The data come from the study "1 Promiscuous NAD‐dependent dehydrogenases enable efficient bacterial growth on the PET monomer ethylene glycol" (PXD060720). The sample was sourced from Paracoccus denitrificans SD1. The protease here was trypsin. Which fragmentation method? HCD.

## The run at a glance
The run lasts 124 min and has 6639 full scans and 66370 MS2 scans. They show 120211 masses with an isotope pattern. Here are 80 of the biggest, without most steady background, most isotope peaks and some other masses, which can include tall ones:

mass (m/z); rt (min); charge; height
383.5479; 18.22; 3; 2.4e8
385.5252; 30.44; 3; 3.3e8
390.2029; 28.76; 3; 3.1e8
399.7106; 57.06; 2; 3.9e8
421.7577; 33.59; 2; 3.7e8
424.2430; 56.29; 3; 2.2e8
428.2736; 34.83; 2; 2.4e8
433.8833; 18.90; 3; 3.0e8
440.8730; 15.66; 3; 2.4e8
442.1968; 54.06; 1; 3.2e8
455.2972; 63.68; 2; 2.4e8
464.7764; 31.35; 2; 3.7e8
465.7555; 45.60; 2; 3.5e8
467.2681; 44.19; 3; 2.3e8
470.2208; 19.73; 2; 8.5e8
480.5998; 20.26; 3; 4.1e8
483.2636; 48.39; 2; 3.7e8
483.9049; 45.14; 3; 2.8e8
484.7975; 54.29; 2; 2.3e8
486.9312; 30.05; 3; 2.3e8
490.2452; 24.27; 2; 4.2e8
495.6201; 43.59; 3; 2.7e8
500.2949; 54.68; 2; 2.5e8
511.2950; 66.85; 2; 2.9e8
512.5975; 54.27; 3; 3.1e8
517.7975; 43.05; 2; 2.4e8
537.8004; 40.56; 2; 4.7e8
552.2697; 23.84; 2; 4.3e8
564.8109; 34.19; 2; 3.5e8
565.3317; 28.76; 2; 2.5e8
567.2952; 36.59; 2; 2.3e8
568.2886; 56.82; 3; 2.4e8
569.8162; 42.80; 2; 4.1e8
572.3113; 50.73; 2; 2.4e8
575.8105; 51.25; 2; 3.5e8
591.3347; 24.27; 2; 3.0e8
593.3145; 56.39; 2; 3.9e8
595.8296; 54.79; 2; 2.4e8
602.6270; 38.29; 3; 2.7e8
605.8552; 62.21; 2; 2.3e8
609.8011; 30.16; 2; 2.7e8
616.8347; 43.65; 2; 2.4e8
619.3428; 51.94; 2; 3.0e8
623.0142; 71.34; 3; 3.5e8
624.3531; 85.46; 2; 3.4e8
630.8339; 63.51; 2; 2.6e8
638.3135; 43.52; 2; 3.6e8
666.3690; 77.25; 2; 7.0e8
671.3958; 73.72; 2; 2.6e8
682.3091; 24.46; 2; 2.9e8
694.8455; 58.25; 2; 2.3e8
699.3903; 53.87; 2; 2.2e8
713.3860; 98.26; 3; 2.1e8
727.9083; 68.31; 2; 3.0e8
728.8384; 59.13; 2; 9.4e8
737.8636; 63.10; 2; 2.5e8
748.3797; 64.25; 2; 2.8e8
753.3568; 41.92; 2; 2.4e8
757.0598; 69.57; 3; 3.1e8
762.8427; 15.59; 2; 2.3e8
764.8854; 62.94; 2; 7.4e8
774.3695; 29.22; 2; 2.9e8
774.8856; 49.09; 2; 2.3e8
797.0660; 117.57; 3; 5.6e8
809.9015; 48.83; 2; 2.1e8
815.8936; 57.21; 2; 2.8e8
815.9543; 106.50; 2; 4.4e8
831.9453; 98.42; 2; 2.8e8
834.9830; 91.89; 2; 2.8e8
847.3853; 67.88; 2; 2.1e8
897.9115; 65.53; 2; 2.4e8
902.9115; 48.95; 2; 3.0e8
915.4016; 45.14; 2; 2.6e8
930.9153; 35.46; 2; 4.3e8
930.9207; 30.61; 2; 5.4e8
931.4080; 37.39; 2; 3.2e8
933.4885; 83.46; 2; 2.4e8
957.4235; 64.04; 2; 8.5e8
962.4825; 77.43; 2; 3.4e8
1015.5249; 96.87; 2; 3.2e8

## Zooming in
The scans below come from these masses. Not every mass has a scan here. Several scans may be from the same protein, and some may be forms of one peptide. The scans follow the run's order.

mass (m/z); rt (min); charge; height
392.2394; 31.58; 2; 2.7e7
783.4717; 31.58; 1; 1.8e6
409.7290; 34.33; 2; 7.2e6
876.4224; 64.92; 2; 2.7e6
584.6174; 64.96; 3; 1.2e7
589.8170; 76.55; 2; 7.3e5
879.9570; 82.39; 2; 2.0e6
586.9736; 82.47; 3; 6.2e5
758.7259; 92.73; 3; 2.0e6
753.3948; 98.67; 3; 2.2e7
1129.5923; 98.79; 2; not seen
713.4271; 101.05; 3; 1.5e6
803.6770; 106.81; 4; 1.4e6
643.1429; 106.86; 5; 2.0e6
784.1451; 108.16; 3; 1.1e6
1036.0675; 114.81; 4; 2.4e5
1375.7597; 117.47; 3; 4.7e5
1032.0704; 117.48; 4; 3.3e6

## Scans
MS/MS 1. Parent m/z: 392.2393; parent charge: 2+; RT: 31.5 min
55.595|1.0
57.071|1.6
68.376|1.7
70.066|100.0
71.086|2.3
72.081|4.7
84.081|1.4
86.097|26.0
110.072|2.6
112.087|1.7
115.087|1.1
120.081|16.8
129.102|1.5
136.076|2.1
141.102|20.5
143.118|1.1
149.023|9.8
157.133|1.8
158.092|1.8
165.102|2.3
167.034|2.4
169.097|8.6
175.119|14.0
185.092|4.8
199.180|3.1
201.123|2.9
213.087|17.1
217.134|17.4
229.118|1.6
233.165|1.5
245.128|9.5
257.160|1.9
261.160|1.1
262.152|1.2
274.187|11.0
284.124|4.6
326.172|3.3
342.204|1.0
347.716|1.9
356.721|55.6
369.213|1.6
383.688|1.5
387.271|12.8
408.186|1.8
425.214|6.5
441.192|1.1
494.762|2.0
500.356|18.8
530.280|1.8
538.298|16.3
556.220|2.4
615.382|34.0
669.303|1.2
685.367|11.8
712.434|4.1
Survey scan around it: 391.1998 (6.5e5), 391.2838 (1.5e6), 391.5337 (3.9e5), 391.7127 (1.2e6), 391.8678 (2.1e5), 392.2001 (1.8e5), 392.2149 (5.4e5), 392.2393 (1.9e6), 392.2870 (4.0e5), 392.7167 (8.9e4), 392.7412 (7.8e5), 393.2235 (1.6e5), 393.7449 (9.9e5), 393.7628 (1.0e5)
Interpretation: APDIIVR
Estimated probability: 99%
Alternatives: none found
From: DNA-directed RNA polymerase subunit beta' (rpoC, A1B017)
Assigned peaks:
ion	m/z
Imm-P	70.066
Imm-V	72.081
Imm-L/I	86.097
Imm-R-NH3	112.087
a2	141.102
y1-NH3	158.092
b2	169.097
y1	175.119
internal PD-CO	185.092
internal DI-CO	201.123
internal PD	213.087
internal DI	229.118
y2-NH3	257.160
y2	274.187
b3	284.124
internal PDI	326.172
internal DII	342.204
y6-H2O 2+	347.716
y6 2+	356.721
y3	387.271
y4	500.356
y5	615.382
y6	712.434

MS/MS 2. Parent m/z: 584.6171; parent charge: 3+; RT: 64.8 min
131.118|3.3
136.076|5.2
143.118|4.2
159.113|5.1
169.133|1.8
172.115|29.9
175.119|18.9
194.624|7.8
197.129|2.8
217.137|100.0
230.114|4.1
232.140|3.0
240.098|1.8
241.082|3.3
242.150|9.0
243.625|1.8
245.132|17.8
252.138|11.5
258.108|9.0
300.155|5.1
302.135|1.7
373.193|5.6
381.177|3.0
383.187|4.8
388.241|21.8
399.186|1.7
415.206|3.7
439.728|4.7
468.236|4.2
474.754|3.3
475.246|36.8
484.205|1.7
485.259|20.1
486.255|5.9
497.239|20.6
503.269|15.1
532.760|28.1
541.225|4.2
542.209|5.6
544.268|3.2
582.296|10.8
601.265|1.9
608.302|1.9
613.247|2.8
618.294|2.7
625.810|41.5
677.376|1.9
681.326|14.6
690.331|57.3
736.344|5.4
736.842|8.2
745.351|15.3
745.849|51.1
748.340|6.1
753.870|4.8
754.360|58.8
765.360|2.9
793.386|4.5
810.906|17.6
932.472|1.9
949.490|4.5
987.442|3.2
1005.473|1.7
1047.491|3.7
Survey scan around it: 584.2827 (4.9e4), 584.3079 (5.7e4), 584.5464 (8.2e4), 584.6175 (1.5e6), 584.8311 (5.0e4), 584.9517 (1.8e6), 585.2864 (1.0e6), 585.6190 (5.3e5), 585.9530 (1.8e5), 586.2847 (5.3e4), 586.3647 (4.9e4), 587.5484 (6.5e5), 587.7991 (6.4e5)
Interpretation: MLQESVDALFDN(+0.98)GRR
Estimated probability: 99%
Alternatives: none found
From: DNA-directed RNA polymerase subunit beta' (rpoC, A1B017)
Assigned peaks:
ion	m/z
y1	175.119
y3 2+	194.624
a2	217.137
internal QE-CO	230.114
internal QE-H2O	240.098
internal LQ	242.150
y4-NH3 2+	243.625
b2	245.132
y4 2+	252.138
internal QE	258.108
internal DAL	300.155
internal SVD	302.135
b3	373.193
y6 2+	383.187
y3	388.241
y7 2+	439.728
y8 2+	475.246
y4-H2O	485.259
y4	503.269
y9 2+	532.760
y10 2+	582.296
y5-NH3	601.265
y5	618.294
y11 2+	625.810
y12-H2O 2+	681.326
y12 2+	690.331
y13-H2O 2+	745.351
y13-NH3 2+	745.849
y6-NH3	748.340
y13 2+	754.360
y6	765.360
y14 2+	810.906
y8	949.490
y9-NH3	1047.491

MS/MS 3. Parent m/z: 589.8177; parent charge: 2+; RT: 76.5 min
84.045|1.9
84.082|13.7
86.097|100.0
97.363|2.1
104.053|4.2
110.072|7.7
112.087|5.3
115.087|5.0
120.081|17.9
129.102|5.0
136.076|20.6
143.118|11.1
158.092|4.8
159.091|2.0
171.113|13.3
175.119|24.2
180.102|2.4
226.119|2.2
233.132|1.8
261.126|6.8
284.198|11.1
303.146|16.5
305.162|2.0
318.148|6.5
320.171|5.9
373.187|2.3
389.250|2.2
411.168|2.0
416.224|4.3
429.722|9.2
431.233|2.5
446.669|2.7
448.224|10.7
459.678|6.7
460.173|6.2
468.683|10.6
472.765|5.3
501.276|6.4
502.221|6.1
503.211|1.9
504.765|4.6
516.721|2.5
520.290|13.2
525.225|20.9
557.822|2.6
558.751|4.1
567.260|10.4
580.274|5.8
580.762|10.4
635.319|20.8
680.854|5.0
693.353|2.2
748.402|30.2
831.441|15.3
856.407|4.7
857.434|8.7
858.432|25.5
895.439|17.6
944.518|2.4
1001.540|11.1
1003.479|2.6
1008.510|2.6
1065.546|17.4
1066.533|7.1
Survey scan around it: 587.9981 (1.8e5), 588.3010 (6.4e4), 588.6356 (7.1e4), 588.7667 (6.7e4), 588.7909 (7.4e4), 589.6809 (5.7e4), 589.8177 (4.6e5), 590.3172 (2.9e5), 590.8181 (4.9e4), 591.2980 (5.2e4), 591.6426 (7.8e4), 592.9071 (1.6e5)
Interpretation: IGLM(+15.99)LDMTLR
Estimated probability: 99%
Alternatives: none found
From: DNA-directed RNA polymerase subunit beta' (rpoC, A1B017)
Assigned peaks:
ion	m/z
Imm-L/I	86.097
Imm-M	104.053
Imm-R-NH3	112.087
a2	143.118
y1-NH3	158.092
b2	171.113
y1	175.119
internal LM(+15.99)-CO	233.132
internal LM(+15.99)	261.126
b3	284.198
internal GLM(+15.99)	318.148
y3	389.250
y7-CH4SO 2+	416.224
b4	431.233
y7 2+	448.224
y8-CH4SO 2+	472.765
y8 2+	504.765
y4	520.290
p-CH4SO 2+	557.822
y5	635.319
y6	748.402
y7-CH4SO	831.441
y7	895.439
y8-CH4SO	944.518
y9-CH4SO	1001.540
y9	1065.546

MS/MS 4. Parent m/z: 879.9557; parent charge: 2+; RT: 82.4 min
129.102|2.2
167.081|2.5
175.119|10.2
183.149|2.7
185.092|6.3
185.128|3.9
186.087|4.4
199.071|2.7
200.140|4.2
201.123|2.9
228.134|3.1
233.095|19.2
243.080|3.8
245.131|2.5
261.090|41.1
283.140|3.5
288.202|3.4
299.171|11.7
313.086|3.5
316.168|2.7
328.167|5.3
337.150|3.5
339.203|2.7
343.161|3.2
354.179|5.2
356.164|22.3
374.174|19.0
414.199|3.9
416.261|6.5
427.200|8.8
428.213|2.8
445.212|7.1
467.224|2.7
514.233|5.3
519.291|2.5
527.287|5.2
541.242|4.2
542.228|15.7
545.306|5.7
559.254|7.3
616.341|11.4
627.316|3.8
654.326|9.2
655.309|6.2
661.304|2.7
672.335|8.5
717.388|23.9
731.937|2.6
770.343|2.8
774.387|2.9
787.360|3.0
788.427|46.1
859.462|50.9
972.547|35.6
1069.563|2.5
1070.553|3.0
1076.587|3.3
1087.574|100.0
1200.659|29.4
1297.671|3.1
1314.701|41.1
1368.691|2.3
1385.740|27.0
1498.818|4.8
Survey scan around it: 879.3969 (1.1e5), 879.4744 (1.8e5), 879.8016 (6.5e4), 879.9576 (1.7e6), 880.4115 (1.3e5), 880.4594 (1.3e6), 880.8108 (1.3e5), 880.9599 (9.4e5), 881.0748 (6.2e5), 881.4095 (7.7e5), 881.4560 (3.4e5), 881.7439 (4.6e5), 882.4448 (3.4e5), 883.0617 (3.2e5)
Interpretation: EMLANIDLAATAEQLR
Estimated probability: 99%
Alternatives: none found
From: DNA-directed RNA polymerase subunit beta' (rpoC, A1B017)
Assigned peaks:
ion	m/z
y1	175.119
internal LA	185.128
internal AN	186.087
internal NI-CO	200.140
internal NI	228.134
a2	233.095
b2-H2O	243.080
internal ML	245.131
b2	261.090
y2	288.202
internal LAN	299.171
internal MLA	316.168
internal NID	343.161
b3-H2O	356.164
b3	374.174
internal ANID	414.199
y3	416.261
b4-H2O	427.200
b4	445.212
b5-H2O	541.242
b5-NH3	542.228
y4	545.306
b5	559.254
y5	616.341
b6-H2O	654.326
b6-NH3	655.309
b6	672.335
y6	717.388
b7-NH3	770.343
b7	787.360
y7	788.427
y8	859.462
y9	972.547
y10-H2O	1069.563
y10-NH3	1070.553
y10	1087.574
y11	1200.659
y12-NH3	1297.671
y12	1314.701
y13	1385.740
y14	1498.818

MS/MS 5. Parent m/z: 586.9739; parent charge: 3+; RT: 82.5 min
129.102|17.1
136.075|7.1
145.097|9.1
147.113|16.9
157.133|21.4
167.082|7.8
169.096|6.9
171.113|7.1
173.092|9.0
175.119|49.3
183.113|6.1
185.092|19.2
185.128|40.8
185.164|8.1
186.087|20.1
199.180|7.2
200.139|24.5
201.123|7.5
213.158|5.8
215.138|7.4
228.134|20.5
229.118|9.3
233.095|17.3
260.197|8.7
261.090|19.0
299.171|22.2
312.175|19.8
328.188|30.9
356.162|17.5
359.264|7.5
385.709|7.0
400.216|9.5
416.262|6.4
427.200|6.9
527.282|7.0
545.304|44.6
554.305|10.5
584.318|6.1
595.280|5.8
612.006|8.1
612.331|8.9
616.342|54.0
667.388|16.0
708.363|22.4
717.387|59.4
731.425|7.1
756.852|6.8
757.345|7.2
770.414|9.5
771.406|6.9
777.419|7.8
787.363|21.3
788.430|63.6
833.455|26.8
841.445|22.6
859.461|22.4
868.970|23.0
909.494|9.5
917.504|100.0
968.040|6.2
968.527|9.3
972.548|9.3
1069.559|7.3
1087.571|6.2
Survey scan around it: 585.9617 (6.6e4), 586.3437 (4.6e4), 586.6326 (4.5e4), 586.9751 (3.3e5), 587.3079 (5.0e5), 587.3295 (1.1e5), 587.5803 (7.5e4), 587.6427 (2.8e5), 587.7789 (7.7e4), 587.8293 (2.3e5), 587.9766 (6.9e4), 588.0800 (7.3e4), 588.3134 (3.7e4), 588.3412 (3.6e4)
The same neutral mass as scan 4, at another charge and at about the same time. The peaks in common include scan 4's y3, y4, y5, y6, y7, y8, y9 and y10.
Interpretation: EMLANIDLAATAEQLR
Estimated probability: 99%
Alternatives: none found
From: DNA-directed RNA polymerase subunit beta' (rpoC, A1B017)
Assigned peaks:
ion	m/z
internal AT-CO	145.097
internal LA-CO	157.133
internal AT	173.092
y1	175.119
internal LA	185.128
internal AN	186.087
internal NI-CO	200.139
internal ID-CO	201.123
internal NI	228.134
internal ID	229.118
a2	233.095
b2	261.090
internal LAN	299.171
b3-H2O	356.162
y7-H2O 2+	385.709
y3	416.262
b4-H2O	427.200
y4	545.304
y5	616.342
y6	717.387
y7-H2O	770.414
y7-NH3	771.406
b7	787.363
y7	788.430
y8-H2O	841.445
y8	859.461
y9	972.548
y10-H2O	1069.559
y10	1087.571

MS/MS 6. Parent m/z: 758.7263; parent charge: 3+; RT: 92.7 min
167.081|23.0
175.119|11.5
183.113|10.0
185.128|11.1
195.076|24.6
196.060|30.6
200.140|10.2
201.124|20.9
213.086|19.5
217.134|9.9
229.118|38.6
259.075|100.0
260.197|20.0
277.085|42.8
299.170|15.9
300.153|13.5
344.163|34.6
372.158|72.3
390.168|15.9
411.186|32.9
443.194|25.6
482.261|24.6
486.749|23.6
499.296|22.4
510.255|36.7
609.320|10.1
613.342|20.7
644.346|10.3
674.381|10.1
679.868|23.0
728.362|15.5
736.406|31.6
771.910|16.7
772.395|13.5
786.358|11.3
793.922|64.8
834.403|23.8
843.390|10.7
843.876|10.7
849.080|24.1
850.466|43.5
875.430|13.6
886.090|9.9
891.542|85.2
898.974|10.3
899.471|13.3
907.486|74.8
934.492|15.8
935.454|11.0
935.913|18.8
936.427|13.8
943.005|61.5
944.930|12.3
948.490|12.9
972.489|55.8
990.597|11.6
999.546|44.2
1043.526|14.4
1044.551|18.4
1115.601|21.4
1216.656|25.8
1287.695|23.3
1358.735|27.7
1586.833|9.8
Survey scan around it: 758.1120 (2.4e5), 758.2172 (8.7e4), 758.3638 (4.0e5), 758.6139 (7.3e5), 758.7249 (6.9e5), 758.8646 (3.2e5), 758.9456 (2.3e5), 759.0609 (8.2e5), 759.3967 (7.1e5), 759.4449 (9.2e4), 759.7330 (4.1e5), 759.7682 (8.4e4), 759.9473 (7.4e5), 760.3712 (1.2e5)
Interpretation: EM(+15.99)LANIDLAATAEQLREELK
Estimated probability: 99%
Alternatives: none found
From: DNA-directed RNA polymerase subunit beta' (rpoC, A1B017)
Assigned peaks:
ion	m/z
internal LA	185.128
internal ID-CO	201.124
b2-CH4SO	213.086
internal ID	229.118
b2-H2O	259.075
y2	260.197
b2	277.085
internal LAN	299.170
internal DLA	300.153
b3-H2O	372.158
b3	390.168
b4-H2O	443.194
y11 2+	644.346
y5	674.381
y12 2+	679.868
y13 2+	736.406
y14 2+	793.922
y15 2+	850.466
y16-NH3 2+	898.974
y16-NH3 2+ iso1	899.471
y16 2+	907.486
y17-NH3 2+	934.492
y17 2+	943.005
y18 2+	999.546
y8	1044.551
y9	1115.601
y10	1216.656
y11	1287.695
y12	1358.735
y14	1586.833

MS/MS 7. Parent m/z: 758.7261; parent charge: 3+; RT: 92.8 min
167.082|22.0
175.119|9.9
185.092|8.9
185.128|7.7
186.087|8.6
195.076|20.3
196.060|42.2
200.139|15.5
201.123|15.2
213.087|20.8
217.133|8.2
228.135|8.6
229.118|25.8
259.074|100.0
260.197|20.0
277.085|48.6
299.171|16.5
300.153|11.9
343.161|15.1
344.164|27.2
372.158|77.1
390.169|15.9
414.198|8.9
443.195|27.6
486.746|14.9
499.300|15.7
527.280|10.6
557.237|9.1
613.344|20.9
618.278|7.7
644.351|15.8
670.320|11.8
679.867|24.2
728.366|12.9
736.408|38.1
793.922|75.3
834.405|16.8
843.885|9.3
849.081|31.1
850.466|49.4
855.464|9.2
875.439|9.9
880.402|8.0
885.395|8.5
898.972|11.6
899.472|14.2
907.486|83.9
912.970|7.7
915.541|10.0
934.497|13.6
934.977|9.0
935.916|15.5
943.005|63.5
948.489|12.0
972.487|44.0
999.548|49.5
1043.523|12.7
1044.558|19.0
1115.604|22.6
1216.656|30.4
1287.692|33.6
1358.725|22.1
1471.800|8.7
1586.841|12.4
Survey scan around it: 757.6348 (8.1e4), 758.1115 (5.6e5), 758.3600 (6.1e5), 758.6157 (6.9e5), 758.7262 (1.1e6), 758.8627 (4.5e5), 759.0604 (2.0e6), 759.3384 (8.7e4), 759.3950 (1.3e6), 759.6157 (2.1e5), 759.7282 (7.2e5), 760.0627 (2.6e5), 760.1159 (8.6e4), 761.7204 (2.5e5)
Same precursor as scan 6 and at about the same time. Shared peaks include scan 6's y12 2+, y13 2+, y14, y14 2+, y15 2+, y16 2+, y17 2+ and y18 2+.
Interpretation: EM(+15.99)LANIDLAATAEQLREELK
Estimated probability: 99%
Alternatives: none found
From: DNA-directed RNA polymerase subunit beta' (rpoC, A1B017)
Assigned peaks:
ion	m/z
internal LA	185.128
internal AN	186.087
internal NI-CO	200.139
internal ID-CO	201.123
b2-CH4SO	213.087
internal NI	228.135
internal ID	229.118
b2-H2O	259.074
y2	260.197
b2	277.085
internal LAN	299.171
internal DLA	300.153
internal NID	343.161
b3-H2O	372.158
b3	390.169
internal ANID	414.198
b4-H2O	443.195
b5-H2O	557.237
y11 2+	644.351
b6-H2O	670.320
y12 2+	679.867
y13 2+	736.408
y14 2+	793.922
y15 2+	850.466
y16-NH3 2+	898.972
y16-NH3 2+ iso1	899.472
y16 2+	907.486
y17-NH3 2+	934.497
y17 2+	943.005
y18 2+	999.548
y8	1044.558
y9	1115.604
y10	1216.656
y11	1287.692
y12	1358.725
y13	1471.800
y14	1586.841

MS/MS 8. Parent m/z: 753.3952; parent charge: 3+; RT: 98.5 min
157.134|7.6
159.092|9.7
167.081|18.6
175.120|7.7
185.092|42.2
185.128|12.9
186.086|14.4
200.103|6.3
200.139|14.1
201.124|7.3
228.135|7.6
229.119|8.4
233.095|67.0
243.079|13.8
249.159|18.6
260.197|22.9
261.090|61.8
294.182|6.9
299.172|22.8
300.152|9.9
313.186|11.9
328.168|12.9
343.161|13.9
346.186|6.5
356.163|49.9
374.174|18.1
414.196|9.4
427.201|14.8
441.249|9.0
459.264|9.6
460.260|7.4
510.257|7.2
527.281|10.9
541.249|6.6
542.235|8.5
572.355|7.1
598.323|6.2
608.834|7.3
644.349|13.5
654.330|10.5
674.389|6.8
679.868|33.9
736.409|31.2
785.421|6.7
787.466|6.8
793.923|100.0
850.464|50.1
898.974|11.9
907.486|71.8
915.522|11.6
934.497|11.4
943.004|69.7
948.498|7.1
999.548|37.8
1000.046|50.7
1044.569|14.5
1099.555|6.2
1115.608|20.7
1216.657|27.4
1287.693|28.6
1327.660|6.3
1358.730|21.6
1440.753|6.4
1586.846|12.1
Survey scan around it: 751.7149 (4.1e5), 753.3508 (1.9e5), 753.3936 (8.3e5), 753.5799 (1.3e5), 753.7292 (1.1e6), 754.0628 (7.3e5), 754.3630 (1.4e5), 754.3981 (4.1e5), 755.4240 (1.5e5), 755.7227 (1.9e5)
Compared with scan 7, the neutral mass is about 15.99 Da lighter. Shared peaks include that scan's y12 2+, y13 2+, y14, y14 2+, y15 2+, y16 2+, y17 2+ and y18 2+. Moved by the same mass: scan 7's b2 to 261.090, b3 to 374.174.
Interpretation: EMLANIDLAATAEQLREELK
Estimated probability: 99%
Alternatives: none found
From: DNA-directed RNA polymerase subunit beta' (rpoC, A1B017)
Assigned peaks:
ion	m/z
internal LA-CO	157.134
internal LA	185.128
internal AN	186.086
internal NI-CO	200.139
internal ID-CO	201.124
internal NI	228.135
internal ID	229.119
a2	233.095
b2-H2O	243.079
y2	260.197
b2	261.090
internal LAN	299.172
internal NID	343.161
b3-H2O	356.163
b3	374.174
internal ANID	414.196
b4-H2O	427.201
b5-H2O	541.249
y10 2+	608.834
y11 2+	644.349
b6-H2O	654.330
y5	674.389
y12 2+	679.868
y13 2+	736.409
y6	787.466
y14 2+	793.923
y15 2+	850.464
y16-NH3 2+	898.974
y16 2+	907.486
y7	915.522
y17-NH3 2+	934.497
y17 2+	943.004
y18 2+	999.548
y18 2+ iso1	1000.046
y8	1044.569
y9	1115.608
y10	1216.657
y11	1287.693
y12	1358.730
y14	1586.846

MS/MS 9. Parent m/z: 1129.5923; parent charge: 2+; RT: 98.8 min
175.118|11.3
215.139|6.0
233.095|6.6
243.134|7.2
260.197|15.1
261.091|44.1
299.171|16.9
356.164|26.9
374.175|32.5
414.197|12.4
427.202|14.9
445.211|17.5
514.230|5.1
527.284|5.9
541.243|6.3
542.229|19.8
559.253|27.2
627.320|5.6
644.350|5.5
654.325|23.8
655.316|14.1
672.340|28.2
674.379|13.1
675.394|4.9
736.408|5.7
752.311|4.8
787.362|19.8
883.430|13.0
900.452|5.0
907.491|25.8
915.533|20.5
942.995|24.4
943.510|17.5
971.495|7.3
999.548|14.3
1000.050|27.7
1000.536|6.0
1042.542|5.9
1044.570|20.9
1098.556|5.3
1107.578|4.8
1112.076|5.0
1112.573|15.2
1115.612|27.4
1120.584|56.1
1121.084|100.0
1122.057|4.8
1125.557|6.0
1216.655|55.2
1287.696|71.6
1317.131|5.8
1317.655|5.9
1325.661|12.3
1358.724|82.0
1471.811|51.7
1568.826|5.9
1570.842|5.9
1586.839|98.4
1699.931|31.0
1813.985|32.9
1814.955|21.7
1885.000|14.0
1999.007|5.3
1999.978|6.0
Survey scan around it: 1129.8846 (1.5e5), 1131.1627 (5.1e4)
Same neutral mass as scan 8, in a different charge state and at about the same time. Shared peaks include that scan's y11, y11 2+, y12, y13 2+, y14, y16 2+, y17 2+ and y18 2+.
Interpretation: EMLANIDLAATAEQLREELK
Estimated probability: 99%
Alternatives: none found
From: DNA-directed RNA polymerase subunit beta' (rpoC, A1B017)
Assigned peaks:
ion	m/z
internal EL-CO	215.139
a2	233.095
internal EL	243.134
y2	260.197
b2	261.091
internal LAN	299.171
b3-H2O	356.164
b3	374.175
internal ANID	414.197
b4-H2O	427.202
b4	445.211
b5-H2O	541.243
b5-NH3	542.229
b5	559.253
y11 2+	644.350
b6-H2O	654.325
b6-NH3	655.316
b6	672.340
y5	674.379
y13 2+	736.408
b7	787.362
b8-NH3	883.430
b8	900.452
y16 2+	907.491
y7	915.533
y17 2+	942.995
b9	971.495
y18 2+	999.548
y18 2+ iso1	1000.050
b10	1042.542
y8	1044.570
y9	1115.612
p-H2O 2+	1120.584
p-NH3 2+	1121.084
b11-H2O	1125.557
y10	1216.655
y11	1287.696
b13-H2O	1325.661
y12	1358.724
y13	1471.811
y14-H2O	1568.826
y14	1586.839
y15	1699.931
y16	1813.985
y17	1885.000
b18	1999.007

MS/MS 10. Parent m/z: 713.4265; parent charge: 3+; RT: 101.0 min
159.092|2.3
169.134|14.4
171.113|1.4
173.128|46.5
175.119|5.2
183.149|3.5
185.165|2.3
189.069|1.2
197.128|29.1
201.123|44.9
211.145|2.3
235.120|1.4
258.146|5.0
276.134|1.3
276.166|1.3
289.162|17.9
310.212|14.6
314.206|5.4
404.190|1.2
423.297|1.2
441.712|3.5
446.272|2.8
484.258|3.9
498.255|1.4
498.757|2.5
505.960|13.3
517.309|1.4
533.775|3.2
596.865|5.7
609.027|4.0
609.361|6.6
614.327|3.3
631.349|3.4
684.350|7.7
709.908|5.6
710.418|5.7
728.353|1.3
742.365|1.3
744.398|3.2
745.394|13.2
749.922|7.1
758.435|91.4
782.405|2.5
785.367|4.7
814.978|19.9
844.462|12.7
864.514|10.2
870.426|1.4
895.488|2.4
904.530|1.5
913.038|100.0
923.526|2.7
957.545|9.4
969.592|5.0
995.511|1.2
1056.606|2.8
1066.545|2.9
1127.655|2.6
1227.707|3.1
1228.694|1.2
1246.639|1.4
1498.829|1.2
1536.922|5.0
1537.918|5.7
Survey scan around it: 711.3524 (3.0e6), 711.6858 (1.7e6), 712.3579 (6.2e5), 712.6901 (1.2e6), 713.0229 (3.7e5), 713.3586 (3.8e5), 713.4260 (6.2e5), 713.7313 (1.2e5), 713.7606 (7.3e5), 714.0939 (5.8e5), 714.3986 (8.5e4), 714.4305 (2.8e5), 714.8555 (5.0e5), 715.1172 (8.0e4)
Interpretation: TVIPVIPPELRPLVPLDGGR
Estimated probability: 99%
Alternatives: none found
From: DNA-directed RNA polymerase subunit beta' (rpoC, A1B017)
Assigned peaks:
ion	m/z
internal PV-CO	169.134
a2	173.128
y1	175.119
internal IP-CO	183.149
internal PV	197.128
b2	201.123
internal IP	211.145
y3	289.162
internal VIP	310.212
b3	314.206
y4	404.190
internal IPVI	423.297
y11 2+	596.865
y17 3+	609.027
y17 3+ iso1	609.361
y6	614.327
y13 2+	709.908
y14-NH3 2+	749.922
y14 2+	758.435
y15 2+	814.978
y16 2+	864.514
y17-NH3 2+	904.530
y17 2+	913.038
y9	923.526
y18 2+	969.592
y14-NH3	1498.829

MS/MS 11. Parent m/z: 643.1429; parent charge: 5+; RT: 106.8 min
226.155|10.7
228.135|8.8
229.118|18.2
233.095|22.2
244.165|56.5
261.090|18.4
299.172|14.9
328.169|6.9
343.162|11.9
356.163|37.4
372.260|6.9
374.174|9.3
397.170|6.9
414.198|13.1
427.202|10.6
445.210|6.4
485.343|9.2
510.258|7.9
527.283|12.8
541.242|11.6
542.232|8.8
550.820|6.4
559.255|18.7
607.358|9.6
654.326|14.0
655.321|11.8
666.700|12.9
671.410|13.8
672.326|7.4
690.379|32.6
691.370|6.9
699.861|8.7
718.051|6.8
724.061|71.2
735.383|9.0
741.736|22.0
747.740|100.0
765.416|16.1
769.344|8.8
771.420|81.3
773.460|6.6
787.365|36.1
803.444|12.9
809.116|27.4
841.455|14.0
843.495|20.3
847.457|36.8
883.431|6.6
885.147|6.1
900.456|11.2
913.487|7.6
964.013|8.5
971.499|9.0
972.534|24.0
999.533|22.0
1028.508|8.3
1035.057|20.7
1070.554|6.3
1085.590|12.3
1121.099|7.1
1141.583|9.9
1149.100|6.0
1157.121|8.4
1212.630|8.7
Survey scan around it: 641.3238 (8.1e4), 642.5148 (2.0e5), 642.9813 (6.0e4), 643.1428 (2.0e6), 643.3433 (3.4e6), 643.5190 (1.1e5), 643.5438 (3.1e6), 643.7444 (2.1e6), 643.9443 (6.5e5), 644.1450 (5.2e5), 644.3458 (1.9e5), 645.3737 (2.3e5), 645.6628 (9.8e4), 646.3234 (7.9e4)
Compared with scan 9, the neutral mass is about 953.51 Da heavier. The peaks in common include scan 9's b2, b3, b4, b5, b7 and b8. Shifted by that mass, divided by the ion's charge: scan 9's y11 2+ to 1121.099 (y20 2+ here).
Interpretation: EMLANIDLAATAEQLREELKEATGELKPK
Estimated probability: 99%
Alternatives: none found
From: DNA-directed RNA polymerase subunit beta' (rpoC, A1B017)
Assigned peaks:
ion	m/z
y2-H2O	226.155
internal NI	228.135
internal ID	229.118
a2	233.095
y2	244.165
b2	261.090
internal LAN	299.172
internal NID	343.162
b3-H2O	356.163
y3	372.260
b3	374.174
internal ANID	414.198
b4-H2O	427.202
b4	445.210
y4	485.343
b5-H2O	541.242
b5-NH3	542.232
y10 2+	550.820
b5	559.255
y11 2+	607.358
b6-H2O	654.326
y17 3+	666.700
y6	671.410
y18 3+	690.379
y19 3+	724.061
y20 3+	747.740
y21 3+	771.420
b7	787.365
y22 3+	809.116
y8	843.495
y23 3+	847.457
b8-NH3	883.431
y24 3+	885.147
b8	900.456
y9	972.534
y18 2+	1035.057
y19 2+	1085.590
y20 2+	1121.099

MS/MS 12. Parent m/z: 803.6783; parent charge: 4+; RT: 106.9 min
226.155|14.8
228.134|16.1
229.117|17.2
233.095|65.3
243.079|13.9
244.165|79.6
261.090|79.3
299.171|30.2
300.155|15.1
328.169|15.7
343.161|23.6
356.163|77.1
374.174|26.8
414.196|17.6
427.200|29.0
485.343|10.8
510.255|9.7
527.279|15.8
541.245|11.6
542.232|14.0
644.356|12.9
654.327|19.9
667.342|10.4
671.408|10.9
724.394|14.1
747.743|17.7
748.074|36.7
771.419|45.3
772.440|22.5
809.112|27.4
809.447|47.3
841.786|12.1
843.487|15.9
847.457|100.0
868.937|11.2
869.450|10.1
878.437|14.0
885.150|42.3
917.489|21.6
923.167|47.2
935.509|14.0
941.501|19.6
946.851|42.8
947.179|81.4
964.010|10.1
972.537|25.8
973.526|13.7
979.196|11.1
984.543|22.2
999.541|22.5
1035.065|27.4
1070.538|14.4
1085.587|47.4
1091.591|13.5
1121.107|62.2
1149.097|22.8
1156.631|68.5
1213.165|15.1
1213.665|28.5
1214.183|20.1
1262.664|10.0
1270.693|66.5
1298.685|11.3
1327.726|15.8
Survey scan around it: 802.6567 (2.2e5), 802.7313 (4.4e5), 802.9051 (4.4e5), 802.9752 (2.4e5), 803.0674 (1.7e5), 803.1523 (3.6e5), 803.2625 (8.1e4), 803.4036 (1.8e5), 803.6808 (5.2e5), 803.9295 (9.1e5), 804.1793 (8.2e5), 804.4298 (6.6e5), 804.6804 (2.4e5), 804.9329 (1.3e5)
The same neutral mass as scan 11, at another charge and at about the same time. Recurring here: scan 11's y18 2+, y19 2+, y20 2+, y20 3+, y21 3+, y22 3+, y23 3+ and y24 3+.
Interpretation: EMLANIDLAATAEQLREELKEATGELKPK
Estimated probability: 99%
Alternatives: none found
From: DNA-directed RNA polymerase subunit beta' (rpoC, A1B017)
Assigned peaks:
ion	m/z
y2-H2O	226.155
internal NI	228.134
internal ID	229.117
a2	233.095
b2-H2O	243.079
y2	244.165
b2	261.090
internal LAN	299.171
internal DLA	300.155
internal NID	343.161
b3-H2O	356.163
b3	374.174
internal ANID	414.196
b4-H2O	427.200
y4	485.343
b5-H2O	541.245
b5-NH3	542.232
b6-H2O	654.327
y6	671.408
y20 3+	747.743
y20 3+ iso1	748.074
y21 3+	771.419
y22 3+	809.112
y22 3+ iso1	809.447
y8	843.487
y23 3+	847.457
y24 3+	885.150
y25 3+	923.167
y26 3+	946.851
y26 3+ iso1	947.179
y9	972.537
y27 3+	984.543
y17 2+	999.541
y18 2+	1035.065
y19 2+	1085.587
y20 2+	1121.107
y21 2+	1156.631
y22 2+	1213.165
y22 2+ iso1	1213.665
y23 2+	1270.693

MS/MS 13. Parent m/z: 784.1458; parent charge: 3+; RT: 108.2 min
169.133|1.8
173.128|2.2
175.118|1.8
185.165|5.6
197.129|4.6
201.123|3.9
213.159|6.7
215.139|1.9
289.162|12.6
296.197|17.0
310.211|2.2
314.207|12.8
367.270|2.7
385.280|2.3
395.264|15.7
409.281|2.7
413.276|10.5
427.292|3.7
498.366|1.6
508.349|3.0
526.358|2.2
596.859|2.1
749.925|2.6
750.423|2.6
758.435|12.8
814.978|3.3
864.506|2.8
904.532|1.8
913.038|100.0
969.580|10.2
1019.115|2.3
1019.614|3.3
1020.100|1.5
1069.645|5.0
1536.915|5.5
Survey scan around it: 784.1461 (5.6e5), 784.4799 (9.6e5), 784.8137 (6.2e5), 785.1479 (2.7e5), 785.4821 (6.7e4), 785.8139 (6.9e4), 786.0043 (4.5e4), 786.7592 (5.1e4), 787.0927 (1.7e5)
Against scan 10, the neutral mass is about 212.16 Da heavier. Recurring here: that scan's y1, y3, y11 2+, y14 2+, y15 2+, y16 2+, y17 2+ and y18 2+. Moved by the same mass: scan 10's b2 to 413.276 (b4 here), b3 to 526.358 (b5 here).
Interpretation: VLTVIPVIPPELRPLVPLDGGR
Estimated probability: 90%
Alternatives: none found
From: DNA-directed RNA polymerase subunit beta' (rpoC, A1B017)
Assigned peaks:
ion	m/z
internal PV-CO	169.133
internal TV-CO	173.128
y1	175.118
a2	185.165
internal PV	197.129
internal TV	201.123
b2	213.159
internal LT	215.139
y3	289.162
b3-H2O	296.197
internal VIP	310.211
b3	314.207
a4	385.280
b4-H2O	395.264
internal VIPV	409.281
b4	413.276
internal LTVI	427.292
a5	498.366
b5-H2O	508.349
b5	526.358
y11 2+	596.859
y14-NH3 2+	749.925
y14-NH3 2+ iso1	750.423
y14 2+	758.435
y15 2+	814.978
y16 2+	864.506
y17-NH3 2+	904.532
y17 2+	913.038
y18 2+	969.580
y19 2+	1019.115
y19 2+ iso1	1019.614
y20 2+	1069.645

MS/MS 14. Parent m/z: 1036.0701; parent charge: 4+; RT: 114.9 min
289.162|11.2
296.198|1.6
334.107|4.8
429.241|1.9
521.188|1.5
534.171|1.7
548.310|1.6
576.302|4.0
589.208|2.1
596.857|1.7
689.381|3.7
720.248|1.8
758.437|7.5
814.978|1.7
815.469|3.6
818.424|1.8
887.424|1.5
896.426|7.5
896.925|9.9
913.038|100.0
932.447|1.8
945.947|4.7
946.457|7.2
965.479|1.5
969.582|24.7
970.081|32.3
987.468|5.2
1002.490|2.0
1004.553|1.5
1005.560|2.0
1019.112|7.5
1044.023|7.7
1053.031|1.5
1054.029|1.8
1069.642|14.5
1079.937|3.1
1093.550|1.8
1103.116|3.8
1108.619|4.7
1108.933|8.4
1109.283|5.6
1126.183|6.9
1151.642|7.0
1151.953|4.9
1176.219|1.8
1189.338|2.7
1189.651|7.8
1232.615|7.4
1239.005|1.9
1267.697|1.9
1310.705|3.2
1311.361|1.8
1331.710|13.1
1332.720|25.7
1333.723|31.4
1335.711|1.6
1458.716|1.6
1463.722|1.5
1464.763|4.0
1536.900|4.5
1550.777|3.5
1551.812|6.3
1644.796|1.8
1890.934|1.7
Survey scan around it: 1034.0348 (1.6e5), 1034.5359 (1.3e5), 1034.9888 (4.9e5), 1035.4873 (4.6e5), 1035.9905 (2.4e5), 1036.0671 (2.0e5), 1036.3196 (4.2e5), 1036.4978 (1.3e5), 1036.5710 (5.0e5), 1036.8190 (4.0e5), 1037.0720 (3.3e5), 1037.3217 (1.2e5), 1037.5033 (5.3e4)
Compared with scan 13, the neutral mass is about 1790.84 Da heavier. Recurring here: that scan's y3, y11 2+, y14 2+, y15 2+, y17 2+, y18 2+, y19 2+ and y20 2+.
Interpretation: IVESFLESGNRPEWM(+15.99)VLTVIPVIPPELRPLVPLDGGR
Estimated probability: 90%
Alternatives: none found
From: DNA-directed RNA polymerase subunit beta' (rpoC, A1B017)
Assigned peaks:
ion	m/z
y3	289.162
b4	429.241
a5	548.310
b5	576.302
y11 2+	596.857
b6	689.381
y14 2+	758.437
y15 2+	814.978
b7	818.424
b15-H2O 2+	887.424
b15 2+	896.426
b15 2+ iso1	896.925
y17 2+	913.038
b16 2+	945.947
y18 2+	969.582
y18 2+ iso1	970.081
b17 2+	1002.490
y19 2+	1019.112
b18-H2O 2+	1044.023
b18 2+	1053.031
y20 2+	1069.642
b19-H2O 2+	1093.550
y30 3+	1108.619
y21 2+	1126.183
y31 3+	1151.642
y32 3+	1189.338
b11	1232.615
b13	1458.716
b14	1644.796
b16	1890.934

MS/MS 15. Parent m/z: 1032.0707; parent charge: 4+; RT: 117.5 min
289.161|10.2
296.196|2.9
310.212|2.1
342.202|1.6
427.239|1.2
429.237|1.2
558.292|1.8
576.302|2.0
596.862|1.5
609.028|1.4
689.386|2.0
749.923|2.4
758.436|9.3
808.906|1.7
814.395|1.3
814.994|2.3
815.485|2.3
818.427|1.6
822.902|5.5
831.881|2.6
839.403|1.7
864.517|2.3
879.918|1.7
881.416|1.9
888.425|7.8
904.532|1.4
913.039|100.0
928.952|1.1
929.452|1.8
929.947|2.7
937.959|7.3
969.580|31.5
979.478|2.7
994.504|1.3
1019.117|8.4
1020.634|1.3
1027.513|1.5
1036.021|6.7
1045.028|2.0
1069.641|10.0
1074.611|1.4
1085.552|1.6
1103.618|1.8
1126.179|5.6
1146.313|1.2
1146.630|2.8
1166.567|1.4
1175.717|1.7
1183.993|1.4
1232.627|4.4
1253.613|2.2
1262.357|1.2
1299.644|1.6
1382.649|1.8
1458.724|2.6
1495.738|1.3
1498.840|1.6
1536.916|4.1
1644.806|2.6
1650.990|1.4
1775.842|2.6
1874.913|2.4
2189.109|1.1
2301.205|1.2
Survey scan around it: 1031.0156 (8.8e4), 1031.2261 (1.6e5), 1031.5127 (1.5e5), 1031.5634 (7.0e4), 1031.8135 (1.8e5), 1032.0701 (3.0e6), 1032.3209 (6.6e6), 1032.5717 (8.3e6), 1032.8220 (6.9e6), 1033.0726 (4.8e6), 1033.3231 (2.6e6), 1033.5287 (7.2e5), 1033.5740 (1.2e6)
Against scan 14, this peptide measures about 16.00 Da lighter. Shared peaks include scan 14's y3, y11 2+, y14 2+, y17 2+, y18 2+, y19 2+, y20 2+ and y21 2+. Shifted by that mass, divided by the ion's charge: scan 14's b15 2+ to 888.425, b16 to 1874.913, b16 2+ to 937.959, b17 2+ to 994.504, b18 2+ to 1045.028.
Interpretation: IVESFLESGNRPEWMVLTVIPVIPPELRPLVPLDGGR
Estimated probability: 99%
Alternatives: none found
From: DNA-directed RNA polymerase subunit beta' (rpoC, A1B017)
Assigned peaks:
ion	m/z
y3	289.161
internal VIP	310.212
b3	342.202
b4	429.237
b5-H2O	558.292
b5	576.302
y11 2+	596.862
y17 3+	609.028
b6	689.386
y14-NH3 2+	749.923
y14 2+	758.436
b14-NH3 2+	814.395
b7	818.427
b14 2+	822.902
y16 2+	864.517
b15-NH3 2+	879.918
b15 2+	888.425
y17-NH3 2+	904.532
y17 2+	913.039
b16-H2O 2+	928.952
b16-NH3 2+	929.452
b16-NH3 2+ iso1	929.947
b16 2+	937.959
y18 2+	969.580
b17 2+	994.504
y19 2+	1019.117
b18-H2O 2+	1036.021
b18 2+	1045.028
y20 2+	1069.641
b19-H2O 2+	1085.552
y21 2+	1126.179
y22 2+	1175.717
y32 3+	1183.993
b11	1232.627
b13	1458.724
y14-NH3	1498.840
b14	1644.806
b15	1775.842
b16	1874.913
b20	2301.205

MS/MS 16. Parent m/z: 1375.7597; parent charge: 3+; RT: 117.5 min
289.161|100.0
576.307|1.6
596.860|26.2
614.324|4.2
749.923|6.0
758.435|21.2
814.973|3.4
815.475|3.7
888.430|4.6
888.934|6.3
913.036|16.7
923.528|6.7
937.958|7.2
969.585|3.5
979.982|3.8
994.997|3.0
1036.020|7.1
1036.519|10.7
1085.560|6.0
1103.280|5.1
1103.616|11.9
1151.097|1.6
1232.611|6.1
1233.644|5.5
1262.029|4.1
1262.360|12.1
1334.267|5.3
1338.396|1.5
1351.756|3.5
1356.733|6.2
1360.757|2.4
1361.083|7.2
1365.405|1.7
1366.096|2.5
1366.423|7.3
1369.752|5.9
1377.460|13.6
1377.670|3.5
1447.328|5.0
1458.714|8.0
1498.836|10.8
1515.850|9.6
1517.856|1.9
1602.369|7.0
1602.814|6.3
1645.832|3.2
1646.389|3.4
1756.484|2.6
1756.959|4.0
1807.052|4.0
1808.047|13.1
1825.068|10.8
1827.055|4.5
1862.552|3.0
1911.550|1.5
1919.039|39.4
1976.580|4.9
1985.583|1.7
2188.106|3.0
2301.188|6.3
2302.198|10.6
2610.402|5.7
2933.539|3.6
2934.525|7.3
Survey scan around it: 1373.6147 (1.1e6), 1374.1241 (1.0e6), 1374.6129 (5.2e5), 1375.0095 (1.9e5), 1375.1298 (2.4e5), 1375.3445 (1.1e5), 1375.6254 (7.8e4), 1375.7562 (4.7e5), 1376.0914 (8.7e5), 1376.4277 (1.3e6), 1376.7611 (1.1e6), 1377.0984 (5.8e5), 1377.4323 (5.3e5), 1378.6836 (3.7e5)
Same neutral mass as scan 15, in a different charge state and at about the same time. The peaks in common include scan 15's b15 2+, b16 2+, b20, y3, y11 2+, y14 2+, y17 2+ and y18 2+.
Interpretation: IVESFLESGNRPEWMVLTVIPVIPPELRPLVPLDGGR
Estimated probability: 90%
Alternatives: none found
From: DNA-directed RNA polymerase subunit beta' (rpoC, A1B017)
Assigned peaks:
ion	m/z
y3	289.161
b5	576.307
y11 2+	596.860
y6	614.324
y14-NH3 2+	749.923
y14 2+	758.435
y15 2+	814.973
y15 2+ iso1	815.475
b15 2+	888.430
b15 2+ iso1	888.934
y17 2+	913.036
y9	923.528
b16 2+	937.958
y18 2+	969.585
b18-H2O 2+	1036.020
b18-NH3 2+	1036.519
b19-H2O 2+	1085.560
b20 2+	1151.097
b11	1232.611
y34 3+	1262.029
y34 3+ iso1	1262.360
y24 2+	1334.267
p-H2O 3+	1369.752
y26 2+	1447.328
b13	1458.714
y14-NH3	1498.836
y14	1515.850
y29-NH3 2+	1602.369
b31 2+	1756.484
y17-H2O	1807.052
y17-NH3	1808.047
y17	1825.068
b34 2+	1919.039
b19	2188.106
b20	2301.188
b20 iso1	2302.198
b23	2610.402
b26	2933.539
b26 iso1	2934.525

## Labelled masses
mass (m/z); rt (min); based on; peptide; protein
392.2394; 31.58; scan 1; APDIIVR; rpoC
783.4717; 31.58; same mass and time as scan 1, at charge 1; APDIIVR; rpoC
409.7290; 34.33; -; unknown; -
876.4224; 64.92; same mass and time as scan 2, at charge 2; MLQESVDALFDN(+0.98)GRR; rpoC
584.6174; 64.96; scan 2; MLQESVDALFDN(+0.98)GRR; rpoC
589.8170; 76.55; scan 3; IGLM(+15.99)LDMTLR; rpoC
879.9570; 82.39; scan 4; EMLANIDLAATAEQLR; rpoC
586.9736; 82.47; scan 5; EMLANIDLAATAEQLR; rpoC
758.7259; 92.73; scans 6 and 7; EM(+15.99)LANIDLAATAEQLREELK; rpoC
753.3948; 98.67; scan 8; EMLANIDLAATAEQLREELK; rpoC
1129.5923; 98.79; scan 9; EMLANIDLAATAEQLREELK; rpoC
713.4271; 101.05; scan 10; TVIPVIPPELRPLVPLDGGR; rpoC
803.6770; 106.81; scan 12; EMLANIDLAATAEQLREELKEATGELKPK; rpoC
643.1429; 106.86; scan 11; EMLANIDLAATAEQLREELKEATGELKPK; rpoC
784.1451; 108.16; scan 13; VLTVIPVIPPELRPLVPLDGGR; rpoC
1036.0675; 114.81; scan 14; IVESFLESGNRPEWM(+15.99)VLTVIPVIPPELRPLVPLDGGR; rpoC
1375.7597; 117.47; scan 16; IVESFLESGNRPEWMVLTVIPVIPPELRPLVPLDGGR; rpoC
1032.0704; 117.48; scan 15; IVESFLESGNRPEWMVLTVIPVIPPELRPLVPLDGGR; rpoC

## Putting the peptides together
- Scans 1, 2, 3, 4, 5, 6, 7, 8, 9, 10, 11, 12, 13, 14, 15 and 16: 9 peptides of DNA-directed RNA polymerase subunit beta' (rpoC, A1B017). These scans cover residues 126-135, 190-218, 226-262, 290-296 and 301-315 of its 1402 residues.